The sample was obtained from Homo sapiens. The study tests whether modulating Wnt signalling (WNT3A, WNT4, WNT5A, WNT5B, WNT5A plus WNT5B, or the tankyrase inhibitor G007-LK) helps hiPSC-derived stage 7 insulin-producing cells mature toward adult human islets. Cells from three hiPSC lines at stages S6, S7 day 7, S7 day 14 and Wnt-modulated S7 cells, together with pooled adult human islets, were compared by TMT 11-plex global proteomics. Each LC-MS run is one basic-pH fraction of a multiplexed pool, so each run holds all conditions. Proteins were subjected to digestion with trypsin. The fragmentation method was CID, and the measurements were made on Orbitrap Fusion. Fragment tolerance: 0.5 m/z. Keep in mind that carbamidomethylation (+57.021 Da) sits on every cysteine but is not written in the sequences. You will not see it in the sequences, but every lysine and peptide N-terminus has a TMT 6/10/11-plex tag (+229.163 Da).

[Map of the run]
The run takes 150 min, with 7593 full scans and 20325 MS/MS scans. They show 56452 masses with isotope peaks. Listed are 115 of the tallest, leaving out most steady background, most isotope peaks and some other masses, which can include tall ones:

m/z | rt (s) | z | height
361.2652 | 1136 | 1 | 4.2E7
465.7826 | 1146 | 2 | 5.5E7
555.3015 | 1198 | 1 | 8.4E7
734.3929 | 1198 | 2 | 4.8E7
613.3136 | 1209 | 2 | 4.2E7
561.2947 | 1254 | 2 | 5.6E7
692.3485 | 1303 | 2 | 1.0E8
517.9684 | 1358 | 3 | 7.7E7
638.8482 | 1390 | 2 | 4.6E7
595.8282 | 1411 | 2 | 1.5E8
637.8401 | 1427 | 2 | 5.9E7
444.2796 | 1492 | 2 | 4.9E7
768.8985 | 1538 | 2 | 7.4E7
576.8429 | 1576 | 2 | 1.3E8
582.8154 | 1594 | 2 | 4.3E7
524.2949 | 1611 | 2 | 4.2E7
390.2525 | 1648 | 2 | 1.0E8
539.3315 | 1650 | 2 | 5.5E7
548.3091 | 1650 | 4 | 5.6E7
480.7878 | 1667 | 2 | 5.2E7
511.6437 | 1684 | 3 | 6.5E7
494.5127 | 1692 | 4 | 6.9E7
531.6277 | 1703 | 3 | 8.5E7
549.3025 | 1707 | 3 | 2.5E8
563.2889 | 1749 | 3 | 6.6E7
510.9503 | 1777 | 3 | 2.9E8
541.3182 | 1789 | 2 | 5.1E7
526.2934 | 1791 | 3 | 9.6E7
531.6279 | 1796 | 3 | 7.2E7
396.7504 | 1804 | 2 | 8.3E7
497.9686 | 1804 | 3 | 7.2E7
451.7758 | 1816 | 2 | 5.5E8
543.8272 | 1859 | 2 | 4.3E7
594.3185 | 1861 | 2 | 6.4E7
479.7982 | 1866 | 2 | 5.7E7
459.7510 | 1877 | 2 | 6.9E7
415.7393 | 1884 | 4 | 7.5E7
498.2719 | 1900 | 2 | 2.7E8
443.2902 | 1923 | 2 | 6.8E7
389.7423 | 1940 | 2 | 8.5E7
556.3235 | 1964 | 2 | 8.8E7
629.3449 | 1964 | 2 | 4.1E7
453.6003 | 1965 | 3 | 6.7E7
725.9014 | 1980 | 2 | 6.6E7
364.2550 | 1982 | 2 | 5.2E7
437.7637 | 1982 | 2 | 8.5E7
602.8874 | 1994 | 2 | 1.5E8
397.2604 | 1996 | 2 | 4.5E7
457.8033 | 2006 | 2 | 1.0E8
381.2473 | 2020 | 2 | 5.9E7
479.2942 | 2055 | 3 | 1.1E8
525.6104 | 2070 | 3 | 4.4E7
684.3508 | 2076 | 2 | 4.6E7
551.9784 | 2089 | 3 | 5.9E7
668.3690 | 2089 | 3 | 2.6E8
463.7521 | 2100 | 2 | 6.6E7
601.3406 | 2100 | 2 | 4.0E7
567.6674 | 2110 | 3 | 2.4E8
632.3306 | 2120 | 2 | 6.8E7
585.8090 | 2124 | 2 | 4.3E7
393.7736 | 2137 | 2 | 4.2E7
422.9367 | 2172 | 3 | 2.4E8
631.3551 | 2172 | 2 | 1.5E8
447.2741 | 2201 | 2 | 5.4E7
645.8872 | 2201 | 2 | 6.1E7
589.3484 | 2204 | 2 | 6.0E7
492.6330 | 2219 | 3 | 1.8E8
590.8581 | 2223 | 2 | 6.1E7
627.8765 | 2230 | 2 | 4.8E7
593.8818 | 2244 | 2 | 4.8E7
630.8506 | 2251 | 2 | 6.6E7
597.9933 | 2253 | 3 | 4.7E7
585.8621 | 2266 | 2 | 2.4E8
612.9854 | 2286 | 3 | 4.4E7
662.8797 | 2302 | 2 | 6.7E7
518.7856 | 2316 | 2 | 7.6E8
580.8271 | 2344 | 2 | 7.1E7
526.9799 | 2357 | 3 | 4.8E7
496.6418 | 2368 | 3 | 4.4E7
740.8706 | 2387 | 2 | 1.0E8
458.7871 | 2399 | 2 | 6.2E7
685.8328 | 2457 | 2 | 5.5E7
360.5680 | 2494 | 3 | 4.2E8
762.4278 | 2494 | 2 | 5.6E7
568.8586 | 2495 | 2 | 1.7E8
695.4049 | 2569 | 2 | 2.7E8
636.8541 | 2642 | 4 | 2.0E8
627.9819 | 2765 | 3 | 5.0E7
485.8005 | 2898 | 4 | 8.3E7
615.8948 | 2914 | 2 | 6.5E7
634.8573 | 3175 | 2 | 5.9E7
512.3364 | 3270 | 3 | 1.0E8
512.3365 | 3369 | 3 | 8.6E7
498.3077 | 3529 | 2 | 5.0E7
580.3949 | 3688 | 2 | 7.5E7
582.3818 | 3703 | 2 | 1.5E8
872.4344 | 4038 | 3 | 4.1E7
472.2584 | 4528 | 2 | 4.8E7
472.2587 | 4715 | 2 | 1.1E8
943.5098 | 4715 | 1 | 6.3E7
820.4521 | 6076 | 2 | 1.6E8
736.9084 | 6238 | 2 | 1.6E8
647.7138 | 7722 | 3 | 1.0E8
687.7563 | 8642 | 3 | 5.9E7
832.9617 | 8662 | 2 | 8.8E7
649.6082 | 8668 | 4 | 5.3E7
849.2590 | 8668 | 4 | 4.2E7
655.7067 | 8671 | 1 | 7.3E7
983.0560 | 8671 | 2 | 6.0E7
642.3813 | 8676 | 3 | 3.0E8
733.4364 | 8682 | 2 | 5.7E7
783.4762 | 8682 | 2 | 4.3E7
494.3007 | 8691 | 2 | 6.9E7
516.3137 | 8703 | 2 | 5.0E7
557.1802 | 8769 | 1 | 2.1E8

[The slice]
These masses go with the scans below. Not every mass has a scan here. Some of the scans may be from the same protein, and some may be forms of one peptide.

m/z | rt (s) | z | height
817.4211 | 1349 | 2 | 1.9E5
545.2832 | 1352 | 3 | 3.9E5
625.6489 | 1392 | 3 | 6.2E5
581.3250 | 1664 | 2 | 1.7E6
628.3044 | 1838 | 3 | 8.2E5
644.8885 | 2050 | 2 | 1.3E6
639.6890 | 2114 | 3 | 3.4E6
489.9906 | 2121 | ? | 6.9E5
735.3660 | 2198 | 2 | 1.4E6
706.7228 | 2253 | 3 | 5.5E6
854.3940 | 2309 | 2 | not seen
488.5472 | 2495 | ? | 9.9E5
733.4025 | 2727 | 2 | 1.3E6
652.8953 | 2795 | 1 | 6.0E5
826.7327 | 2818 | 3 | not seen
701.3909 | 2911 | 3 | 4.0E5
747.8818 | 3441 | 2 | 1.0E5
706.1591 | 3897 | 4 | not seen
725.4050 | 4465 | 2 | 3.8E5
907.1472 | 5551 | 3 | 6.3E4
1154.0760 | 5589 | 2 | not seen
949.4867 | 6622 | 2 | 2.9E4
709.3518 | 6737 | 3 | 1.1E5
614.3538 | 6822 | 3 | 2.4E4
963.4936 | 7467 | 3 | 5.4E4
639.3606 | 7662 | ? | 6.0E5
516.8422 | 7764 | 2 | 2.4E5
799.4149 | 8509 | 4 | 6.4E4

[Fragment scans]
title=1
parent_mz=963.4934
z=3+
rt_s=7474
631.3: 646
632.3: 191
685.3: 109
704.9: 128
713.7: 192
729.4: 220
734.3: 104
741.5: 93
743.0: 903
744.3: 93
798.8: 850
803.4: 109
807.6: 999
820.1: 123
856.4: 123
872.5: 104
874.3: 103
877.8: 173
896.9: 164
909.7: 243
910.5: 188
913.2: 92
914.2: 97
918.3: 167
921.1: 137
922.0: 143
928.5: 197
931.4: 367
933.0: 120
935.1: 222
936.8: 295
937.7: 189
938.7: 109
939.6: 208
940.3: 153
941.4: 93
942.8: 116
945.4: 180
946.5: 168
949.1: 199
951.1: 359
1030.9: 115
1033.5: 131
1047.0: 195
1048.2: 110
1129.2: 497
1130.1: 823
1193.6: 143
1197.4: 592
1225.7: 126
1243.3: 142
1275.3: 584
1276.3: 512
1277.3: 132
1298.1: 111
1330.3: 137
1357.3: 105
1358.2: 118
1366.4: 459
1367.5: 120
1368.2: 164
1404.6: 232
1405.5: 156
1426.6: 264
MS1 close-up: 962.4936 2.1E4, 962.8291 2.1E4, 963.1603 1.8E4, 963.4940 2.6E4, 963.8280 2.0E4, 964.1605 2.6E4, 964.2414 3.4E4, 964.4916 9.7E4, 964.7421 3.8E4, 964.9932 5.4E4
First choice: GEWCGVELDEPLGKNDGAVAGTR [0.90]
Identified fragments: 807.6 is y14^2+ or b12^2+, 743.0 is y13^2+, 1130.1 is b16^2+, 631.3 is y7, 1275.3 is b9, 1276.3 is b9 M+1, 1404.6 is b10, 632.3 is y7 M+1, 918.3 is b6, 1405.5 is b10 M+1, 1193.6 is b18^2+, 1243.3 is b19^2+

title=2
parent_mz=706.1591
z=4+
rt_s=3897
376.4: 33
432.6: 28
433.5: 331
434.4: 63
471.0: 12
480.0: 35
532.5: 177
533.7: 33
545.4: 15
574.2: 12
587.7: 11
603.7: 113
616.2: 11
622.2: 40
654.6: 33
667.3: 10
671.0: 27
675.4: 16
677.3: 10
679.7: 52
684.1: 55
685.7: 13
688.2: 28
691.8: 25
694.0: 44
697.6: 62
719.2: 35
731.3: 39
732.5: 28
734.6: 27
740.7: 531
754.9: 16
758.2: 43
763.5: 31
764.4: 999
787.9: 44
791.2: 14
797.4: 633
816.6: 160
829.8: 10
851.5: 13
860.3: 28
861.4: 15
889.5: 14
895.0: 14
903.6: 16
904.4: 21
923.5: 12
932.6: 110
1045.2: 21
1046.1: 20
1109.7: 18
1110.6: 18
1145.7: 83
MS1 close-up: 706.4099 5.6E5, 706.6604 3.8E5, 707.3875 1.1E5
First choice: KFSKEEPVSSGPEEAVGK [0.99]
Identified fragments: 764.4 is b15^3+, 797.4 is b16^3+, 740.7 is b14^3+, 433.5 is y2, 532.5 is y3, 816.6 is b17^3+, 603.7 is y4, 932.6 is b11^2+, 1145.7 is b15^2+, 434.4 is y2 M+1, 758.2 is y13^2+, 719.2 is b6^2+, 480.0 is y7^2+, 533.7 is y3 M+1, 376.4 is y1, 734.6 is b2, 904.4 is b10^2+

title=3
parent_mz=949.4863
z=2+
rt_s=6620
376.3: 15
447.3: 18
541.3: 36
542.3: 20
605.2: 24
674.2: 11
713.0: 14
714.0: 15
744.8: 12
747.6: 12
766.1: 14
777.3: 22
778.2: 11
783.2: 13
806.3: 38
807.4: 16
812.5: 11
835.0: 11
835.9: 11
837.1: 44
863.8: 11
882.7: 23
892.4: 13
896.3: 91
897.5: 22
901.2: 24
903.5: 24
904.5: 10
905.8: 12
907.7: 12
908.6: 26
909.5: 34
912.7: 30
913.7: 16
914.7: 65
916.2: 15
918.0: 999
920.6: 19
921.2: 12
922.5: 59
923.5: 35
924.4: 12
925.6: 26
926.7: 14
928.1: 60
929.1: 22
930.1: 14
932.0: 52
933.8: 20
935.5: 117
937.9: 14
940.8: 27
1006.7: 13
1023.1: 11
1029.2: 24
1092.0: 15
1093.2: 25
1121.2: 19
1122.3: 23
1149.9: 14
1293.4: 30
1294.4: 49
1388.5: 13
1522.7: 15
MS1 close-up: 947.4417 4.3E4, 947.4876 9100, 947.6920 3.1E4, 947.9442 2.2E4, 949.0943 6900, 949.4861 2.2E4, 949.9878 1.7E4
First choice: M[Oxidation]LDGDVTDMVEAK [0.90]
Identified fragments: 1294.4 is a10, 806.3 is y5, 1293.4 is y10, 903.5 is y6-H2O, 605.2 is b3, 777.3 is b5, 807.4 is y5 M+1, 778.2 is b5 M+1, 904.5 is y6-H2O M+1

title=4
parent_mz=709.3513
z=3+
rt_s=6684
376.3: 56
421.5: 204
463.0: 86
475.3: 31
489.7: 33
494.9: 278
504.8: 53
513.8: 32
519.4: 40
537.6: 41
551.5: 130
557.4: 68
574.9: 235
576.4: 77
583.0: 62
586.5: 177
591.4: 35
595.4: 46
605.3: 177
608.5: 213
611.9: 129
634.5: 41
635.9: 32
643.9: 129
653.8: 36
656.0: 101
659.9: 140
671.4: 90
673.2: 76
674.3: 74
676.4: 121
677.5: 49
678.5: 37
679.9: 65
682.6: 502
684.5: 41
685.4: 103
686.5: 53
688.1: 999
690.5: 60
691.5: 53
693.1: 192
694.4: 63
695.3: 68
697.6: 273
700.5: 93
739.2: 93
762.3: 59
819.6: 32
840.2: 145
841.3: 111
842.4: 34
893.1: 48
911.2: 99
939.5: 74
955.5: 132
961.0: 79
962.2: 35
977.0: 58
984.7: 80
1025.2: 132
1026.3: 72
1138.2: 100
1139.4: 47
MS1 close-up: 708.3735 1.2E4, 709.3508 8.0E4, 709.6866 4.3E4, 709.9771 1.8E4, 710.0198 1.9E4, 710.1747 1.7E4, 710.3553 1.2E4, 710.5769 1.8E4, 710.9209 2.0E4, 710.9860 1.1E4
First choice: VEFVHM[Oxidation]LNATMCATTR [0.99]
Identified fragments: 494.9 is b6^2+, 608.5 is b8^2+, 421.5 is b5^2+, 605.3 is b3, 840.2 is y7, 1025.2 is y9, 643.9 is b9^2+, 685.4 is b10-H2O^2+, 1138.2 is y10, 911.2 is y8, 739.2 is y6, 1026.3 is y9 M+1, 694.4 is b10^2+

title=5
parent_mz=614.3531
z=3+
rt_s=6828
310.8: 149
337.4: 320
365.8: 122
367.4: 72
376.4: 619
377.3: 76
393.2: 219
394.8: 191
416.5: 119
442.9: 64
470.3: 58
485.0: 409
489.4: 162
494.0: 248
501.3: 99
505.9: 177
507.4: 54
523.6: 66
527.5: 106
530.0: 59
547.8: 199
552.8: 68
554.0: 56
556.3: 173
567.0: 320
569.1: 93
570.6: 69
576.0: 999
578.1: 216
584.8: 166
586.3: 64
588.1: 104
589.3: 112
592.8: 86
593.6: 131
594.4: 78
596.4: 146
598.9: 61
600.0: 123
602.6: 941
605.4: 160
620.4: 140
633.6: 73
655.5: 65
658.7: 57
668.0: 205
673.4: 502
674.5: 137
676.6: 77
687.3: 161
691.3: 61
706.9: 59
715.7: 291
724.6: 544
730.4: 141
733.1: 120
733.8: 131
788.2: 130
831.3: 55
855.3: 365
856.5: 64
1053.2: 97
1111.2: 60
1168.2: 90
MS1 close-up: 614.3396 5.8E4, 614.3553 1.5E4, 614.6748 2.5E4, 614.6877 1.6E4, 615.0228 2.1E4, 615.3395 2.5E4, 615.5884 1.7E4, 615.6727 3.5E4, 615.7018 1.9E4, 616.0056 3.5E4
First choice: SCPLPAPTPAPFK [0.90]; GEVLPEEQGPSIK [0.05]
Identified fragments (best match): 576.0 is b9^2+, 602.6 is b10-H2O^2+, 376.4 is y1, 724.6 is b12-H2O^2+, 673.4 is y4-H2O, 485.0 is y7-H2O^2+, 855.3 is b6, 567.0 is b9-H2O^2+, 494.0 is y7^2+, 578.1 is y9^2+, 394.8 is y5^2+, 556.3 is b3-H2O, 687.3 is b4, 310.8 is y3^2+, 620.4 is y3, 674.5 is y4-H2O M+1, 733.8 is b12^2+, 788.2 is y5, 527.5 is b8^2+, 377.3 is y1 M+1, 856.5 is b6 M+1, 691.3 is y4

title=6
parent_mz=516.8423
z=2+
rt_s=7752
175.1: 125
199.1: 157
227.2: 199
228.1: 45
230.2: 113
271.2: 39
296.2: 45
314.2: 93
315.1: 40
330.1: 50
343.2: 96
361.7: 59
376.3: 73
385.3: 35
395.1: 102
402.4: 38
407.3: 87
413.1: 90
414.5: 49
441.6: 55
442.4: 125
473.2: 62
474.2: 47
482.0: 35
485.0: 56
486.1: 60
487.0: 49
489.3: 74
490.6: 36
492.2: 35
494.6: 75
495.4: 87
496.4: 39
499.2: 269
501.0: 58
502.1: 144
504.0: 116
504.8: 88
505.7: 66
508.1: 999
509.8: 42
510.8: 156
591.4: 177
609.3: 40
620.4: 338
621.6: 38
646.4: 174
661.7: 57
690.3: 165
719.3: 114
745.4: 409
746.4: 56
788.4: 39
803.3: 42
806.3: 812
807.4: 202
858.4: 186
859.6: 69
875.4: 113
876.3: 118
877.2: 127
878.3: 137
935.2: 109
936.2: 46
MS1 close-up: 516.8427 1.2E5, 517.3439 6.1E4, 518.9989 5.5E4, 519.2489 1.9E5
First choice: LVGFVIR [0.65]; LVGFVLR [0.10]
Identified fragments (best match): 508.1 is p-H2O^2+, 745.4 is b5, 499.2 is b3, 858.4 is b6, 591.4 is y5, 646.4 is b4, 690.3 is y6, 175.1 is y1, 442.4 is b2, 343.2 is b1, 746.4 is b5 M+1, 296.2 is y5^2+, 271.2 is y2-NH3

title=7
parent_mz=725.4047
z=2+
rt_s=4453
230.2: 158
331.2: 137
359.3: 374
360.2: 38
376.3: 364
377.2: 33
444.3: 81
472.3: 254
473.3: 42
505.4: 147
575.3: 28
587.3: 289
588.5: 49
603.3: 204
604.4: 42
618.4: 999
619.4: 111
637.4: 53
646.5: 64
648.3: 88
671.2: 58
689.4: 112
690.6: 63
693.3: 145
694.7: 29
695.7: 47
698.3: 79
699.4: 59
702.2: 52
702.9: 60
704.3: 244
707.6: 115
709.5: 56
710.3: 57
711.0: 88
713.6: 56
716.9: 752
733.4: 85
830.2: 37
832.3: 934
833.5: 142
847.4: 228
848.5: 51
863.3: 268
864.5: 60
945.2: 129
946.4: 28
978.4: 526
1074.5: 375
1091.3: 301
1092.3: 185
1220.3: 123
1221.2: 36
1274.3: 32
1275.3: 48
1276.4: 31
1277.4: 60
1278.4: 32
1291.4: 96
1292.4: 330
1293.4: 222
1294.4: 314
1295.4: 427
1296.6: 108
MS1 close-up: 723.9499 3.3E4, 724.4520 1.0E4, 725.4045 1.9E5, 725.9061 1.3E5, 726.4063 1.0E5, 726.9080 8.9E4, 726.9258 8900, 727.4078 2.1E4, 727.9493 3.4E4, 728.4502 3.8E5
First choice: EIMNDLEK [0.99]
Identified fragments: 618.4 is y3, 832.3 is b5, 978.4 is y6, 1074.5 is b7, 359.3 is b1, 376.3 is y1, 1091.3 is y7, 472.3 is b2, 847.4 is y5, 603.3 is b3, 1092.3 is y7 M+1, 505.4 is y2, 833.5 is b5 M+1, 331.2 is a1, 945.2 is b6, 689.4 is a4, 619.4 is y3 M+1, 733.4 is y4, 444.3 is a2, 848.5 is y5 M+1, 604.4 is b3 M+1, 473.3 is b2 M+1, 360.2 is b1 M+1, 377.2 is y1 M+1, 946.4 is b6 M+1, 575.3 is a3

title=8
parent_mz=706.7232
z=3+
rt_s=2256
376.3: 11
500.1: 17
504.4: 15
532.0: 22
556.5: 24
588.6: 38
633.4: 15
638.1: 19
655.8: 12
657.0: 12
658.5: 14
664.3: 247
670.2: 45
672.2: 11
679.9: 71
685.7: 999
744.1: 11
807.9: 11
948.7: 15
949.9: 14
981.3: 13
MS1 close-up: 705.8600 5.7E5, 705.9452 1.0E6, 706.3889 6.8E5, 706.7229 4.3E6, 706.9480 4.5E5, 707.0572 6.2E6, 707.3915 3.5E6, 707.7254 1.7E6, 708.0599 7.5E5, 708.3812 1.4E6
First choice: KM[Oxidation]AQELYM[Oxidation]EQK [0.90]
Identified fragments: 670.2 is b7^2+, 588.6 is b6^2+, 532.0 is b5^2+

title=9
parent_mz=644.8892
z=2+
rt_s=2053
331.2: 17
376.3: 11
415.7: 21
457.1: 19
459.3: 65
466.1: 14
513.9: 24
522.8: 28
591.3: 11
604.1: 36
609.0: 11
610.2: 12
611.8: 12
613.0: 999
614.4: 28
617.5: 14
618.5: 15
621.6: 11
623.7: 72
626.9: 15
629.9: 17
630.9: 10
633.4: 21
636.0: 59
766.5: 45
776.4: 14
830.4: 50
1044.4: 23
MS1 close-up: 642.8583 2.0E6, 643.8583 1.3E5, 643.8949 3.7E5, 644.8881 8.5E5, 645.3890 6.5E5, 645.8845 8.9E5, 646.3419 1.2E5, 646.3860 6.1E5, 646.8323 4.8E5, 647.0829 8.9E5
First choice: TQPPLM[Oxidation]K [0.90]
Identified fragments: 459.3 is b2, 636.0 is p-H2O^2+, 766.5 is b5, 415.7 is y5^2+, 331.2 is b1, 376.3 is y1

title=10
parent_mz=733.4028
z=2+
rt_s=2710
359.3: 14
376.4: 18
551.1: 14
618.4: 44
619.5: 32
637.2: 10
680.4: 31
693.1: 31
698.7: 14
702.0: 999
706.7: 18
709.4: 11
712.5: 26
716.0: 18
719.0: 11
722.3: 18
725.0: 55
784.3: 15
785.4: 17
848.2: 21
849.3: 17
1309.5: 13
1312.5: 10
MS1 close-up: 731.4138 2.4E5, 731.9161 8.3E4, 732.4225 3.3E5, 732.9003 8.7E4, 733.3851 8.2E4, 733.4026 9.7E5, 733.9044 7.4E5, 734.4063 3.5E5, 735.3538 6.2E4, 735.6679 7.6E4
First choice: EIM[Oxidation]NDLEK [0.90]
Identified fragments: 618.4 is y3, 376.4 is y1

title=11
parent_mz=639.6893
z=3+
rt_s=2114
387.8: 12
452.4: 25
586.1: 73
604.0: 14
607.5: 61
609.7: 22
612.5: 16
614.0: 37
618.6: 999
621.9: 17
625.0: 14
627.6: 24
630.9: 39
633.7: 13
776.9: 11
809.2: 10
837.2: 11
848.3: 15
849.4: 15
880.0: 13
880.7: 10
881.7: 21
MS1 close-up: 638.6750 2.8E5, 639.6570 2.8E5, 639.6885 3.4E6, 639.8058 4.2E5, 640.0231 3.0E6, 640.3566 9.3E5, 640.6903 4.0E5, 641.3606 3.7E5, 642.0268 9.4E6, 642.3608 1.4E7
First choice: AAAM[Oxidation]TPPEEELKR [0.90]
Identified fragments: 614.0 is y8^2+, 452.4 is y5^2+

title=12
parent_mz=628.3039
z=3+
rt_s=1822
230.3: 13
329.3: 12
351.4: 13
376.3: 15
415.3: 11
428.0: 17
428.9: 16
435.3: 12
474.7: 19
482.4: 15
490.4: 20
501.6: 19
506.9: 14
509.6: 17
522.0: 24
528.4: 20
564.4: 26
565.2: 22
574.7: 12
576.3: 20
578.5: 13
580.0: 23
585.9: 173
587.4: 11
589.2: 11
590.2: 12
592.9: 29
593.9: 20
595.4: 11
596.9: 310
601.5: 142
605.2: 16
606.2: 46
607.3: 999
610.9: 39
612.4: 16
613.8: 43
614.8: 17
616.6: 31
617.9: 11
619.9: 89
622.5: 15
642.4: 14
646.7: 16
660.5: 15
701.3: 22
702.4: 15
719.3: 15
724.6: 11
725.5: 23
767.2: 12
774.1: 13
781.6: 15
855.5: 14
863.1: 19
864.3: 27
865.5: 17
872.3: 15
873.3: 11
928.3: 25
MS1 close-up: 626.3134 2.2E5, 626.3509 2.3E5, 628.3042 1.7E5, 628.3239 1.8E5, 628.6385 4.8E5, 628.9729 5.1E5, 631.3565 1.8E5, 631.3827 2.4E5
First choice: NAINTEM[Oxidation]YHEIM[Oxidation]R [0.90]
Identified fragments: 864.3 is y6, 564.4 is y4, 701.3 is y5, 528.4 is b3

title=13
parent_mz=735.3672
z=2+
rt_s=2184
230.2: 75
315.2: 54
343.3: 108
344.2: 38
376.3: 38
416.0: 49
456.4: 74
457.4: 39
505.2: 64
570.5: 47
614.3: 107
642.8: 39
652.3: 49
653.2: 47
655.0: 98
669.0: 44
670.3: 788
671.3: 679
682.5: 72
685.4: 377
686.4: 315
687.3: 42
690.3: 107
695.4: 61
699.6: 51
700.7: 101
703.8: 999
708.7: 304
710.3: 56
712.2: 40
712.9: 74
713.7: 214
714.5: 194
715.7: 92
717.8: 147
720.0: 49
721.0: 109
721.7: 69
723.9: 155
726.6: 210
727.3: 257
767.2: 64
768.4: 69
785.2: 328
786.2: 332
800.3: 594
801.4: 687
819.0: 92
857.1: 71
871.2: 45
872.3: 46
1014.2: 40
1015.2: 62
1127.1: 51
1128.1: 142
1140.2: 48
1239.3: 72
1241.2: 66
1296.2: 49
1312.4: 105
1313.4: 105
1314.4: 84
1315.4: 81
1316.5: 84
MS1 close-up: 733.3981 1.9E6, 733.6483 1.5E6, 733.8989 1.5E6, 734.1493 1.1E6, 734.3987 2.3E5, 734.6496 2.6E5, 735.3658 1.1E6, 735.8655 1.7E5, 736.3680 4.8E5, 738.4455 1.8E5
First choice: IINDN[Deamidated]ATYCR [0.99]
Identified fragments: 670.3 is y5, 800.3 is b5, 685.4 is b4, 785.2 is y6, 727.3 is p-NH3^2+, 726.6 is p-H2O^2+, 343.3 is b1, 456.4 is b2, 768.4 is y6-NH3, 767.2 is y6-H2O, 315.2 is a1, 652.3 is y5-H2O, 570.5 is b3

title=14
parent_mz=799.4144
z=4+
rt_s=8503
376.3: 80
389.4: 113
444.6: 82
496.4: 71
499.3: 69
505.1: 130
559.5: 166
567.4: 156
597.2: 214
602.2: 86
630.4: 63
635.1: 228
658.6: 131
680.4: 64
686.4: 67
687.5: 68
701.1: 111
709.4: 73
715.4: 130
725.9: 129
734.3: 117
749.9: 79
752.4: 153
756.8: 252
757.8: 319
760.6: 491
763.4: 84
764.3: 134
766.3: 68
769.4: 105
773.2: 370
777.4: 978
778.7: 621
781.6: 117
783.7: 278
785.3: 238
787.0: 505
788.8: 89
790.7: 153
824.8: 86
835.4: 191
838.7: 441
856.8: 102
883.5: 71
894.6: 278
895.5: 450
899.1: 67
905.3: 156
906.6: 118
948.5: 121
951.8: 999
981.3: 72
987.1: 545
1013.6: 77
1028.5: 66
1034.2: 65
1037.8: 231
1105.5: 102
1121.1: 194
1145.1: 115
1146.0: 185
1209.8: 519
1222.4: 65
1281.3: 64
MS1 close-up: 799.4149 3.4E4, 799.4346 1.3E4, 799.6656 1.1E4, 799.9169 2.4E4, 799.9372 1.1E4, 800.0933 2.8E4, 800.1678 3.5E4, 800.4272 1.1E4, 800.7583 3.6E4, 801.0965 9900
First choice: SDDNSYDEKYLIATSEQPIAALHR [0.99]
Identified fragments: 951.8 is b12^2+, 777.4 is y7, 987.1 is b13^2+, 1209.8 is b17^2+, 760.6 is y14^2+, 838.7 is b10^2+, 756.8 is b9^2+, 1037.8 is b14^2+, 1146.0 is b16^2+, 567.4 is y5, 905.3 is y8, 389.4 is y7^2+, 496.4 is y4, 1028.5 is b14-H2O^2+, 1222.4 is y11, 680.4 is y6

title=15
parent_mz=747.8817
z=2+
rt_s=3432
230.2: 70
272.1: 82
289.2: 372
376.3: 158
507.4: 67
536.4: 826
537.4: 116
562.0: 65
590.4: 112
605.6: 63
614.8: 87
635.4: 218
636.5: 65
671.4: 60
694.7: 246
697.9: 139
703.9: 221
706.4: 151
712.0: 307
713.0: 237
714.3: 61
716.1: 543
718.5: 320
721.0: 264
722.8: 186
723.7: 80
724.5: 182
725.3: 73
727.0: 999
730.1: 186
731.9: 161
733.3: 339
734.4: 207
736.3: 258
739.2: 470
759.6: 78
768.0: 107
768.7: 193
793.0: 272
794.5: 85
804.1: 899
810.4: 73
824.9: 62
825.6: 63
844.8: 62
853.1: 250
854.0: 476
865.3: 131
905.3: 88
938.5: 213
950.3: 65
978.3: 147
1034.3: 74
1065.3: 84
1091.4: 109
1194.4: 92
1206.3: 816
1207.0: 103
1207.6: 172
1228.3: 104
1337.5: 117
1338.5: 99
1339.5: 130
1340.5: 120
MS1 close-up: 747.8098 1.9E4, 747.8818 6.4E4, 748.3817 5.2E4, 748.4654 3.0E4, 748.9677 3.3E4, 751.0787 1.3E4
First choice: ACEQFLLDNR [0.99]
Identified fragments: 739.2 is p-H2O^2+, 289.2 is y2, 718.5 is b4, 590.4 is b3, 905.3 is y7, 272.1 is y2-NH3, 759.6 is y6-H2O

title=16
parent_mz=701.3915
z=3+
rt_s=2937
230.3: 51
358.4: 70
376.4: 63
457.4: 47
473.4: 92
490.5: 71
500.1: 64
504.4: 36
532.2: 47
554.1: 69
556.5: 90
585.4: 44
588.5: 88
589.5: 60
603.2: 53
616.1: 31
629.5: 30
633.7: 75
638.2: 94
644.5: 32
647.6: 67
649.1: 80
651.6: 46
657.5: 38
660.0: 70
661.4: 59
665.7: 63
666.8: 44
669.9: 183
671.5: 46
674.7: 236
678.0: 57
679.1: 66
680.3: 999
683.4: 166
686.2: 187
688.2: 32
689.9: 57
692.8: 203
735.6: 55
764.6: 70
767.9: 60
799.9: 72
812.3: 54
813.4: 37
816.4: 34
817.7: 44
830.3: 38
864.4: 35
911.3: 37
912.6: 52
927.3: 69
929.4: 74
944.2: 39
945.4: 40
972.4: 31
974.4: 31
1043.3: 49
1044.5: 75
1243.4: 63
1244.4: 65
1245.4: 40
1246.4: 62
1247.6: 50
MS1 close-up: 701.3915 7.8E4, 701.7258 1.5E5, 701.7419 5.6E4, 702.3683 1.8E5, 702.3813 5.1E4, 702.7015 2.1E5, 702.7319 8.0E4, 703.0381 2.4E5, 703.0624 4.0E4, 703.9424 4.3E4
Against scan 8, the neutral mass is about 16.00 Da lighter. The peaks in common include scan 8's b5^2+, b6^2+ and b7^2+.
First choice: KM[Oxidation]AQELYMEQK [0.99]
Identified fragments: 669.9 is b7^2+, 588.5 is b6^2+, 649.1 is y8^2+, 358.4 is y1-H2O, 764.6 is y4, 376.4 is y1, 735.6 is b8^2+, 532.2 is b5^2+, 504.4 is y2

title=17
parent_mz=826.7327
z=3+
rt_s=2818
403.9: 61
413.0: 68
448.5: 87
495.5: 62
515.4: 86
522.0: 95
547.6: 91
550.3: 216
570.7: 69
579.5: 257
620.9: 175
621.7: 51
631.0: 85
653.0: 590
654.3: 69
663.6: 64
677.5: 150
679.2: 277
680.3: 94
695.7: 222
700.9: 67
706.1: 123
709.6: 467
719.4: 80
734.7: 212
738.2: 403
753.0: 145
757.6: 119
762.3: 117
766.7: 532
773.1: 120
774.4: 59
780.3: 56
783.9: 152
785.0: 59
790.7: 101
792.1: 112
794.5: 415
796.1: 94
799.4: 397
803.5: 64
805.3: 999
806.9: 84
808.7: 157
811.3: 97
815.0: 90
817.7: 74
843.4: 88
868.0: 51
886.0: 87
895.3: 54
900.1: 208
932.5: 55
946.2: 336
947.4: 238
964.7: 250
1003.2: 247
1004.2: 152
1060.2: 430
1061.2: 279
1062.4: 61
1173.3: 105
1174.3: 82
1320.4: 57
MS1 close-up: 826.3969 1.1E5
First choice: unidentified

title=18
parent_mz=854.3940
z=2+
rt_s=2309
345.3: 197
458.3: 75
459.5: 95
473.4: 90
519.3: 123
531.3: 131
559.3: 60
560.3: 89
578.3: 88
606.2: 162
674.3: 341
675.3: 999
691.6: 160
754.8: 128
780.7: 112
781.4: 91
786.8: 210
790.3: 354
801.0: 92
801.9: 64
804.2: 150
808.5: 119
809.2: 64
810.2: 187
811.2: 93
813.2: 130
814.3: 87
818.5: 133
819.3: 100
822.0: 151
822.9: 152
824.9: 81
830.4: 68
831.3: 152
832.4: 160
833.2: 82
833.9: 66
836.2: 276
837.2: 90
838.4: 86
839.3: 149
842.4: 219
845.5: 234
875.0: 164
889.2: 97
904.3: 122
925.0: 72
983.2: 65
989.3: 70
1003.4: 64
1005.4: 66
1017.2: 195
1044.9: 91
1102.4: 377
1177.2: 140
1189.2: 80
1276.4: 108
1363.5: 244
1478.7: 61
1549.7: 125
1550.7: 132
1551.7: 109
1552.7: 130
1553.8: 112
First choice: DSSSPWQCPVCR [0.99]
Identified fragments: 675.3 is a5, 1102.4 is y8, 674.3 is y5-NH3, 1363.5 is y11, 845.5 is p-H2O^2+, 345.3 is b1, 606.2 is b4, 531.3 is y4, 519.3 is b3, 1276.4 is y10, 889.2 is b6, 578.3 is a4, 1189.2 is y9, 989.3 is a7, 1005.4 is y7

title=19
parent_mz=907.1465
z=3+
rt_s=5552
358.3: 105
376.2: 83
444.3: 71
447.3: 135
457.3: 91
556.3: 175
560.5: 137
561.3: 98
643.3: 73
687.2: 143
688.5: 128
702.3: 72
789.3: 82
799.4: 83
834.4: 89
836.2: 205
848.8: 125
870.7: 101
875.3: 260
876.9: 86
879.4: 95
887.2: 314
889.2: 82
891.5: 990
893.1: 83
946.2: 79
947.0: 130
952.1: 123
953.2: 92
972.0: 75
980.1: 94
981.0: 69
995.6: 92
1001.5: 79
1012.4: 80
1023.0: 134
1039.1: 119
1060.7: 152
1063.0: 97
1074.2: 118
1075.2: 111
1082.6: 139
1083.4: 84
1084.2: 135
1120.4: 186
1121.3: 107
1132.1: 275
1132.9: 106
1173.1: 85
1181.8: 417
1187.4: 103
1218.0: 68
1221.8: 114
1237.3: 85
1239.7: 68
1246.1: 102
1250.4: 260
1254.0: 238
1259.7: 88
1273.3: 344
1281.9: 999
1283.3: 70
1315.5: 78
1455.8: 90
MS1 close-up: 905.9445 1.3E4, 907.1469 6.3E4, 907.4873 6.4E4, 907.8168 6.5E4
First choice: QVVSSSEQLQSCQTEIIELRR [0.99]
Identified fragments: 1181.8 is y20^2+, 1273.3 is b20^2+, 887.2 is y14^2+, 1132.1 is y19^2+, 556.3 is b3, 1082.6 is y18^2+, 952.1 is y15^2+ or b15-H2O^2+, 1039.1 is y17^2+, 358.3 is b1, 995.6 is y16^2+, 457.3 is b2, 799.4 is y6, 1315.5 is b10, 643.3 is b4, 444.3 is y3

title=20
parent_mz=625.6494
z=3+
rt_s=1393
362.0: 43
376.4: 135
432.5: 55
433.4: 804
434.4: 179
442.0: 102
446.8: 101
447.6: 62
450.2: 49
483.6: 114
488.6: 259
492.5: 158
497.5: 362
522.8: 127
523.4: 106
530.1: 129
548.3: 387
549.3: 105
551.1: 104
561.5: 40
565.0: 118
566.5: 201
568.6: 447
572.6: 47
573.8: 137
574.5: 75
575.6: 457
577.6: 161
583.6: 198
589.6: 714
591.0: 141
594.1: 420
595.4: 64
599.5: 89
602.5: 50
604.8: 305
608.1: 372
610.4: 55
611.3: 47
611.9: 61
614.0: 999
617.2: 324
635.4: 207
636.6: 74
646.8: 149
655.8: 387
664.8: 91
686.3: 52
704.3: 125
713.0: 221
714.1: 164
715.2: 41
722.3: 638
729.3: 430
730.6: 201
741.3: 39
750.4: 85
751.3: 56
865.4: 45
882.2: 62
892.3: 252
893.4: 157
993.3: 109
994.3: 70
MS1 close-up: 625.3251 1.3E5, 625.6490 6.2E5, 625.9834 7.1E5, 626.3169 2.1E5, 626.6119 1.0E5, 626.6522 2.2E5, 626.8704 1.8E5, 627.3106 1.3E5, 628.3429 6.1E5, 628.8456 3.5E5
First choice: QNGTVYTCSSDGK [0.99]
Identified fragments: 433.4 is y2, 722.3 is y5, 729.3 is b5, 548.3 is y3, 497.5 is b7^2+, 892.3 is b6, 713.0 is b11-H2O^2+, 635.4 is y4, 434.4 is y2 M+1, 577.6 is b8^2+, 492.5 is y7^2+, 893.4 is b6 M+1, 573.8 is y8^2+, 376.4 is y1, 704.3 is y5-H2O, 549.3 is y3 M+1, 442.0 is y6^2+, 446.8 is b6^2+, 664.8 is b10^2+ or y10-H2O^2+, 750.4 is b12^2+ or y12-H2O^2+, 611.9 is b9-H2O^2+, 865.4 is y6-NH3, 741.3 is b12-H2O^2+

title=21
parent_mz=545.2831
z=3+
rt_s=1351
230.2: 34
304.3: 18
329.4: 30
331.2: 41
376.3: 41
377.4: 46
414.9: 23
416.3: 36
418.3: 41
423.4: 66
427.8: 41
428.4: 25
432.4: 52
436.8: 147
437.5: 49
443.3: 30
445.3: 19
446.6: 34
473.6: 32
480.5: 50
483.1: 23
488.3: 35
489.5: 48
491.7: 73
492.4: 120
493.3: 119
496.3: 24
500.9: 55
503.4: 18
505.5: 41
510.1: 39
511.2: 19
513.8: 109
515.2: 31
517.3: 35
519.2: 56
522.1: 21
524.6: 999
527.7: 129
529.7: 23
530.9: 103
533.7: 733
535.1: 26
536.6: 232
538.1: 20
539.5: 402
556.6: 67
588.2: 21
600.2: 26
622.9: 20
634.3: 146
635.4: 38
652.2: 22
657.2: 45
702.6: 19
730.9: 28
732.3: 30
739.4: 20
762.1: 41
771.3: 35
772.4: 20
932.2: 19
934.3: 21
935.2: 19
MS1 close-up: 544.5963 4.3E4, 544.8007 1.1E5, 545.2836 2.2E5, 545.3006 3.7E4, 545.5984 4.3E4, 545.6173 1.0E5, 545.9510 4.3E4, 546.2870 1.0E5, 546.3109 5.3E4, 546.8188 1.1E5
First choice: NVLTNTQSENER [0.99]
Identified fragments: 539.5 is p-H2O^3+, 436.8 is b6^2+, 634.3 is y5, 530.9 is y9-H2O^2+, 418.3 is y3, 635.4 is y5 M+1, 443.3 is b2

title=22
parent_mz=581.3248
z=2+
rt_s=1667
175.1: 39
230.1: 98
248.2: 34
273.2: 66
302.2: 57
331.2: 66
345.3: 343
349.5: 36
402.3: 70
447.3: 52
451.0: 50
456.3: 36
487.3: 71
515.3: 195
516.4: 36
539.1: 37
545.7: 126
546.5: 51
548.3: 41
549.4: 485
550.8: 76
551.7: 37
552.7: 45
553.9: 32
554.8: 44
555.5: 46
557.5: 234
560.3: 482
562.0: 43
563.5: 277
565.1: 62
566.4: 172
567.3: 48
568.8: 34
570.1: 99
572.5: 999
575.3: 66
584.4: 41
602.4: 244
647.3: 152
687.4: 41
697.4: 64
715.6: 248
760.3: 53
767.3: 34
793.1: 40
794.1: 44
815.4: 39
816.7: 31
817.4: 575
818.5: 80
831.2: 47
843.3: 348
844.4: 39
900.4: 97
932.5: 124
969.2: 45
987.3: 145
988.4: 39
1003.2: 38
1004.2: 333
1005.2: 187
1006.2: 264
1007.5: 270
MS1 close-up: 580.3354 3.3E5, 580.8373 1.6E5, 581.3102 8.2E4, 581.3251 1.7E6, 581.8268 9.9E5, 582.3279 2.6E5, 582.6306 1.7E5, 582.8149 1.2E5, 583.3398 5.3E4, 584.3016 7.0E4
First choice: DGLSLQGSR [0.99]
Identified fragments: 572.5 is p-H2O^2+, 817.4 is y8, 560.3 is y5, 843.3 is b6, 345.3 is b1, 715.6 is b5, 602.4 is b4, 515.3 is b3, 647.3 is y6, 987.3 is b8, 900.4 is b7, 818.5 is y8 M+1, 487.3 is a3, 402.3 is b2, 697.4 is b5-H2O, 302.2 is y3-NH3, 760.3 is y7, 447.3 is y4, 687.4 is a5, 584.4 is b4-H2O, 988.4 is b8 M+1, 175.1 is y1, 844.4 is b6 M+1, 516.4 is b3 M+1

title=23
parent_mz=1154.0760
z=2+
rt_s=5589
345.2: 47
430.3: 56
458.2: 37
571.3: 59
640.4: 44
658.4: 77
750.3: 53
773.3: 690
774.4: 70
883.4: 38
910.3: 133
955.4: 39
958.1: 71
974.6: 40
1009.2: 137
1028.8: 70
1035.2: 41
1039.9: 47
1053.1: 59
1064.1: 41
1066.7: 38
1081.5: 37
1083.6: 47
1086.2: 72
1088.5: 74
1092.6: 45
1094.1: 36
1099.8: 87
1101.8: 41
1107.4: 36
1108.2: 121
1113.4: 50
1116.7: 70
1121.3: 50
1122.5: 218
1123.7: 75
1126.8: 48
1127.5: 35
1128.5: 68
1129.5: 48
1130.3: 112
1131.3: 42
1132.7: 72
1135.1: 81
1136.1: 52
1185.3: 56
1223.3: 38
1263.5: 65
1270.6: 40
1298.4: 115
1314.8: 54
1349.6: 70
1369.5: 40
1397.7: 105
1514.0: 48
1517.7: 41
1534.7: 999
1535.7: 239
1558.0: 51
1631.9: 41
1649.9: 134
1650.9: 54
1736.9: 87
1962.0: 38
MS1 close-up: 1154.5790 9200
First choice: DILSN[Deamidated]GQQVLVCSQEGSSR [0.98]
Identified fragments: 1534.7 is y14, 773.3 is b5, 1535.7 is y14 M+1, 1122.5 is y10, 1009.2 is y9, 1649.9 is y15, 910.3 is y8, 1298.4 is b10, 1397.7 is b11, 1736.9 is y16, 658.4 is b4, 1123.7 is y10 M+1, 774.4 is b5 M+1, 1349.6 is y12, 571.3 is b3, 430.3 is a2, 1650.9 is y15 M+1, 750.3 is y7, 345.2 is b1, 640.4 is b4-H2O, 1517.7 is y14-NH3, 1270.6 is a10, 458.2 is b2

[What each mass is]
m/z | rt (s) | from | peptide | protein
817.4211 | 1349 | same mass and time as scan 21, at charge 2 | NVLTNTQSENER | BICD2
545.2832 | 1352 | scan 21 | NVLTNTQSENER | BICD2
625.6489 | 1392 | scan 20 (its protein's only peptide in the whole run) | QNGTVYTCSSDGK | GTF3C4 (rests on one peptide)
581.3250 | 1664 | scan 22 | DGLSLQGSR | PCSK5
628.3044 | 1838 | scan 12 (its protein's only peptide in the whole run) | NAINTEM[Oxidation]YHEIM[Oxidation]R | ECI2 (rests on one peptide)
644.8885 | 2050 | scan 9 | TQPPLM[Oxidation]K | ACTR10
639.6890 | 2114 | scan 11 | AAAM[Oxidation]TPPEEELKR | RAB3GAP1
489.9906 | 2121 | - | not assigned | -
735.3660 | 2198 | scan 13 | IINDN[Deamidated]ATYCR | NOP56
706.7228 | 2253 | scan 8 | KM[Oxidation]AQELYM[Oxidation]EQK | EIF3B
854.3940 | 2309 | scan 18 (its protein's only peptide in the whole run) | DSSSPWQCPVCR | ZMYND11 (rests on one peptide)
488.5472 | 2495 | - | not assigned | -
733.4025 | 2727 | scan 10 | EIM[Oxidation]NDLEK | MSH2
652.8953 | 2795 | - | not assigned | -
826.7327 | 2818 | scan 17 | not assigned | -
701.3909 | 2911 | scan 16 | KM[Oxidation]AQELYMEQK | EIF3B
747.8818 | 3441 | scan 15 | ACEQFLLDNR | ACOT11
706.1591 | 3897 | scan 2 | KFSKEEPVSSGPEEAVGK | NOP56
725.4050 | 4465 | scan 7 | EIMNDLEK | MSH2
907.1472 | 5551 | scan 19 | QVVSSSEQLQSCQTEIIELRR | -
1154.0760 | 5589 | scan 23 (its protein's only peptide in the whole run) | DILSN[Deamidated]GQQVLVCSQEGSSR | NAXD (rests on one peptide)
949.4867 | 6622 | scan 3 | M[Oxidation]LDGDVTDMVEAK | PCSK5
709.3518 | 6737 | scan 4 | VEFVHM[Oxidation]LNATMCATTR | SARS1
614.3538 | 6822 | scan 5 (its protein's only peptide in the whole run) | SCPLPAPTPAPFK | VWA5B2 (rests on one peptide)
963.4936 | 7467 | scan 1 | GEWCGVELDEPLGKNDGAVAGTR | CLIP1 (or a close relative)
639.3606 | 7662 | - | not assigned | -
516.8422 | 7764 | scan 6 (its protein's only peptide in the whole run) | LVGFVIR (uncertain) | APPL2 (or a close relative), if the peptide is right (rests on one peptide)
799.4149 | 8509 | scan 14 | SDDNSYDEKYLIATSEQPIAALHR | SARS1

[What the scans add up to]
- Scans 2 and 13: 2 peptides of Nucleolar protein 56 (NOP56, O00567). These scans cover residues 203-212 and 561-578 of its 594 residues.
- Scans 3 and 22: 2 peptides of Proprotein convertase subtilisin/kexin type 5 (PCSK5, Q92824). These scans cover residues 244-256 and 758-766 of its 1860 residues.
- Scans 4 and 14: 2 peptides of Serine--tRNA ligase, cytoplasmic (SARS1, P49591). These scans cover residues 258-281 and 420-435 of its 514 residues.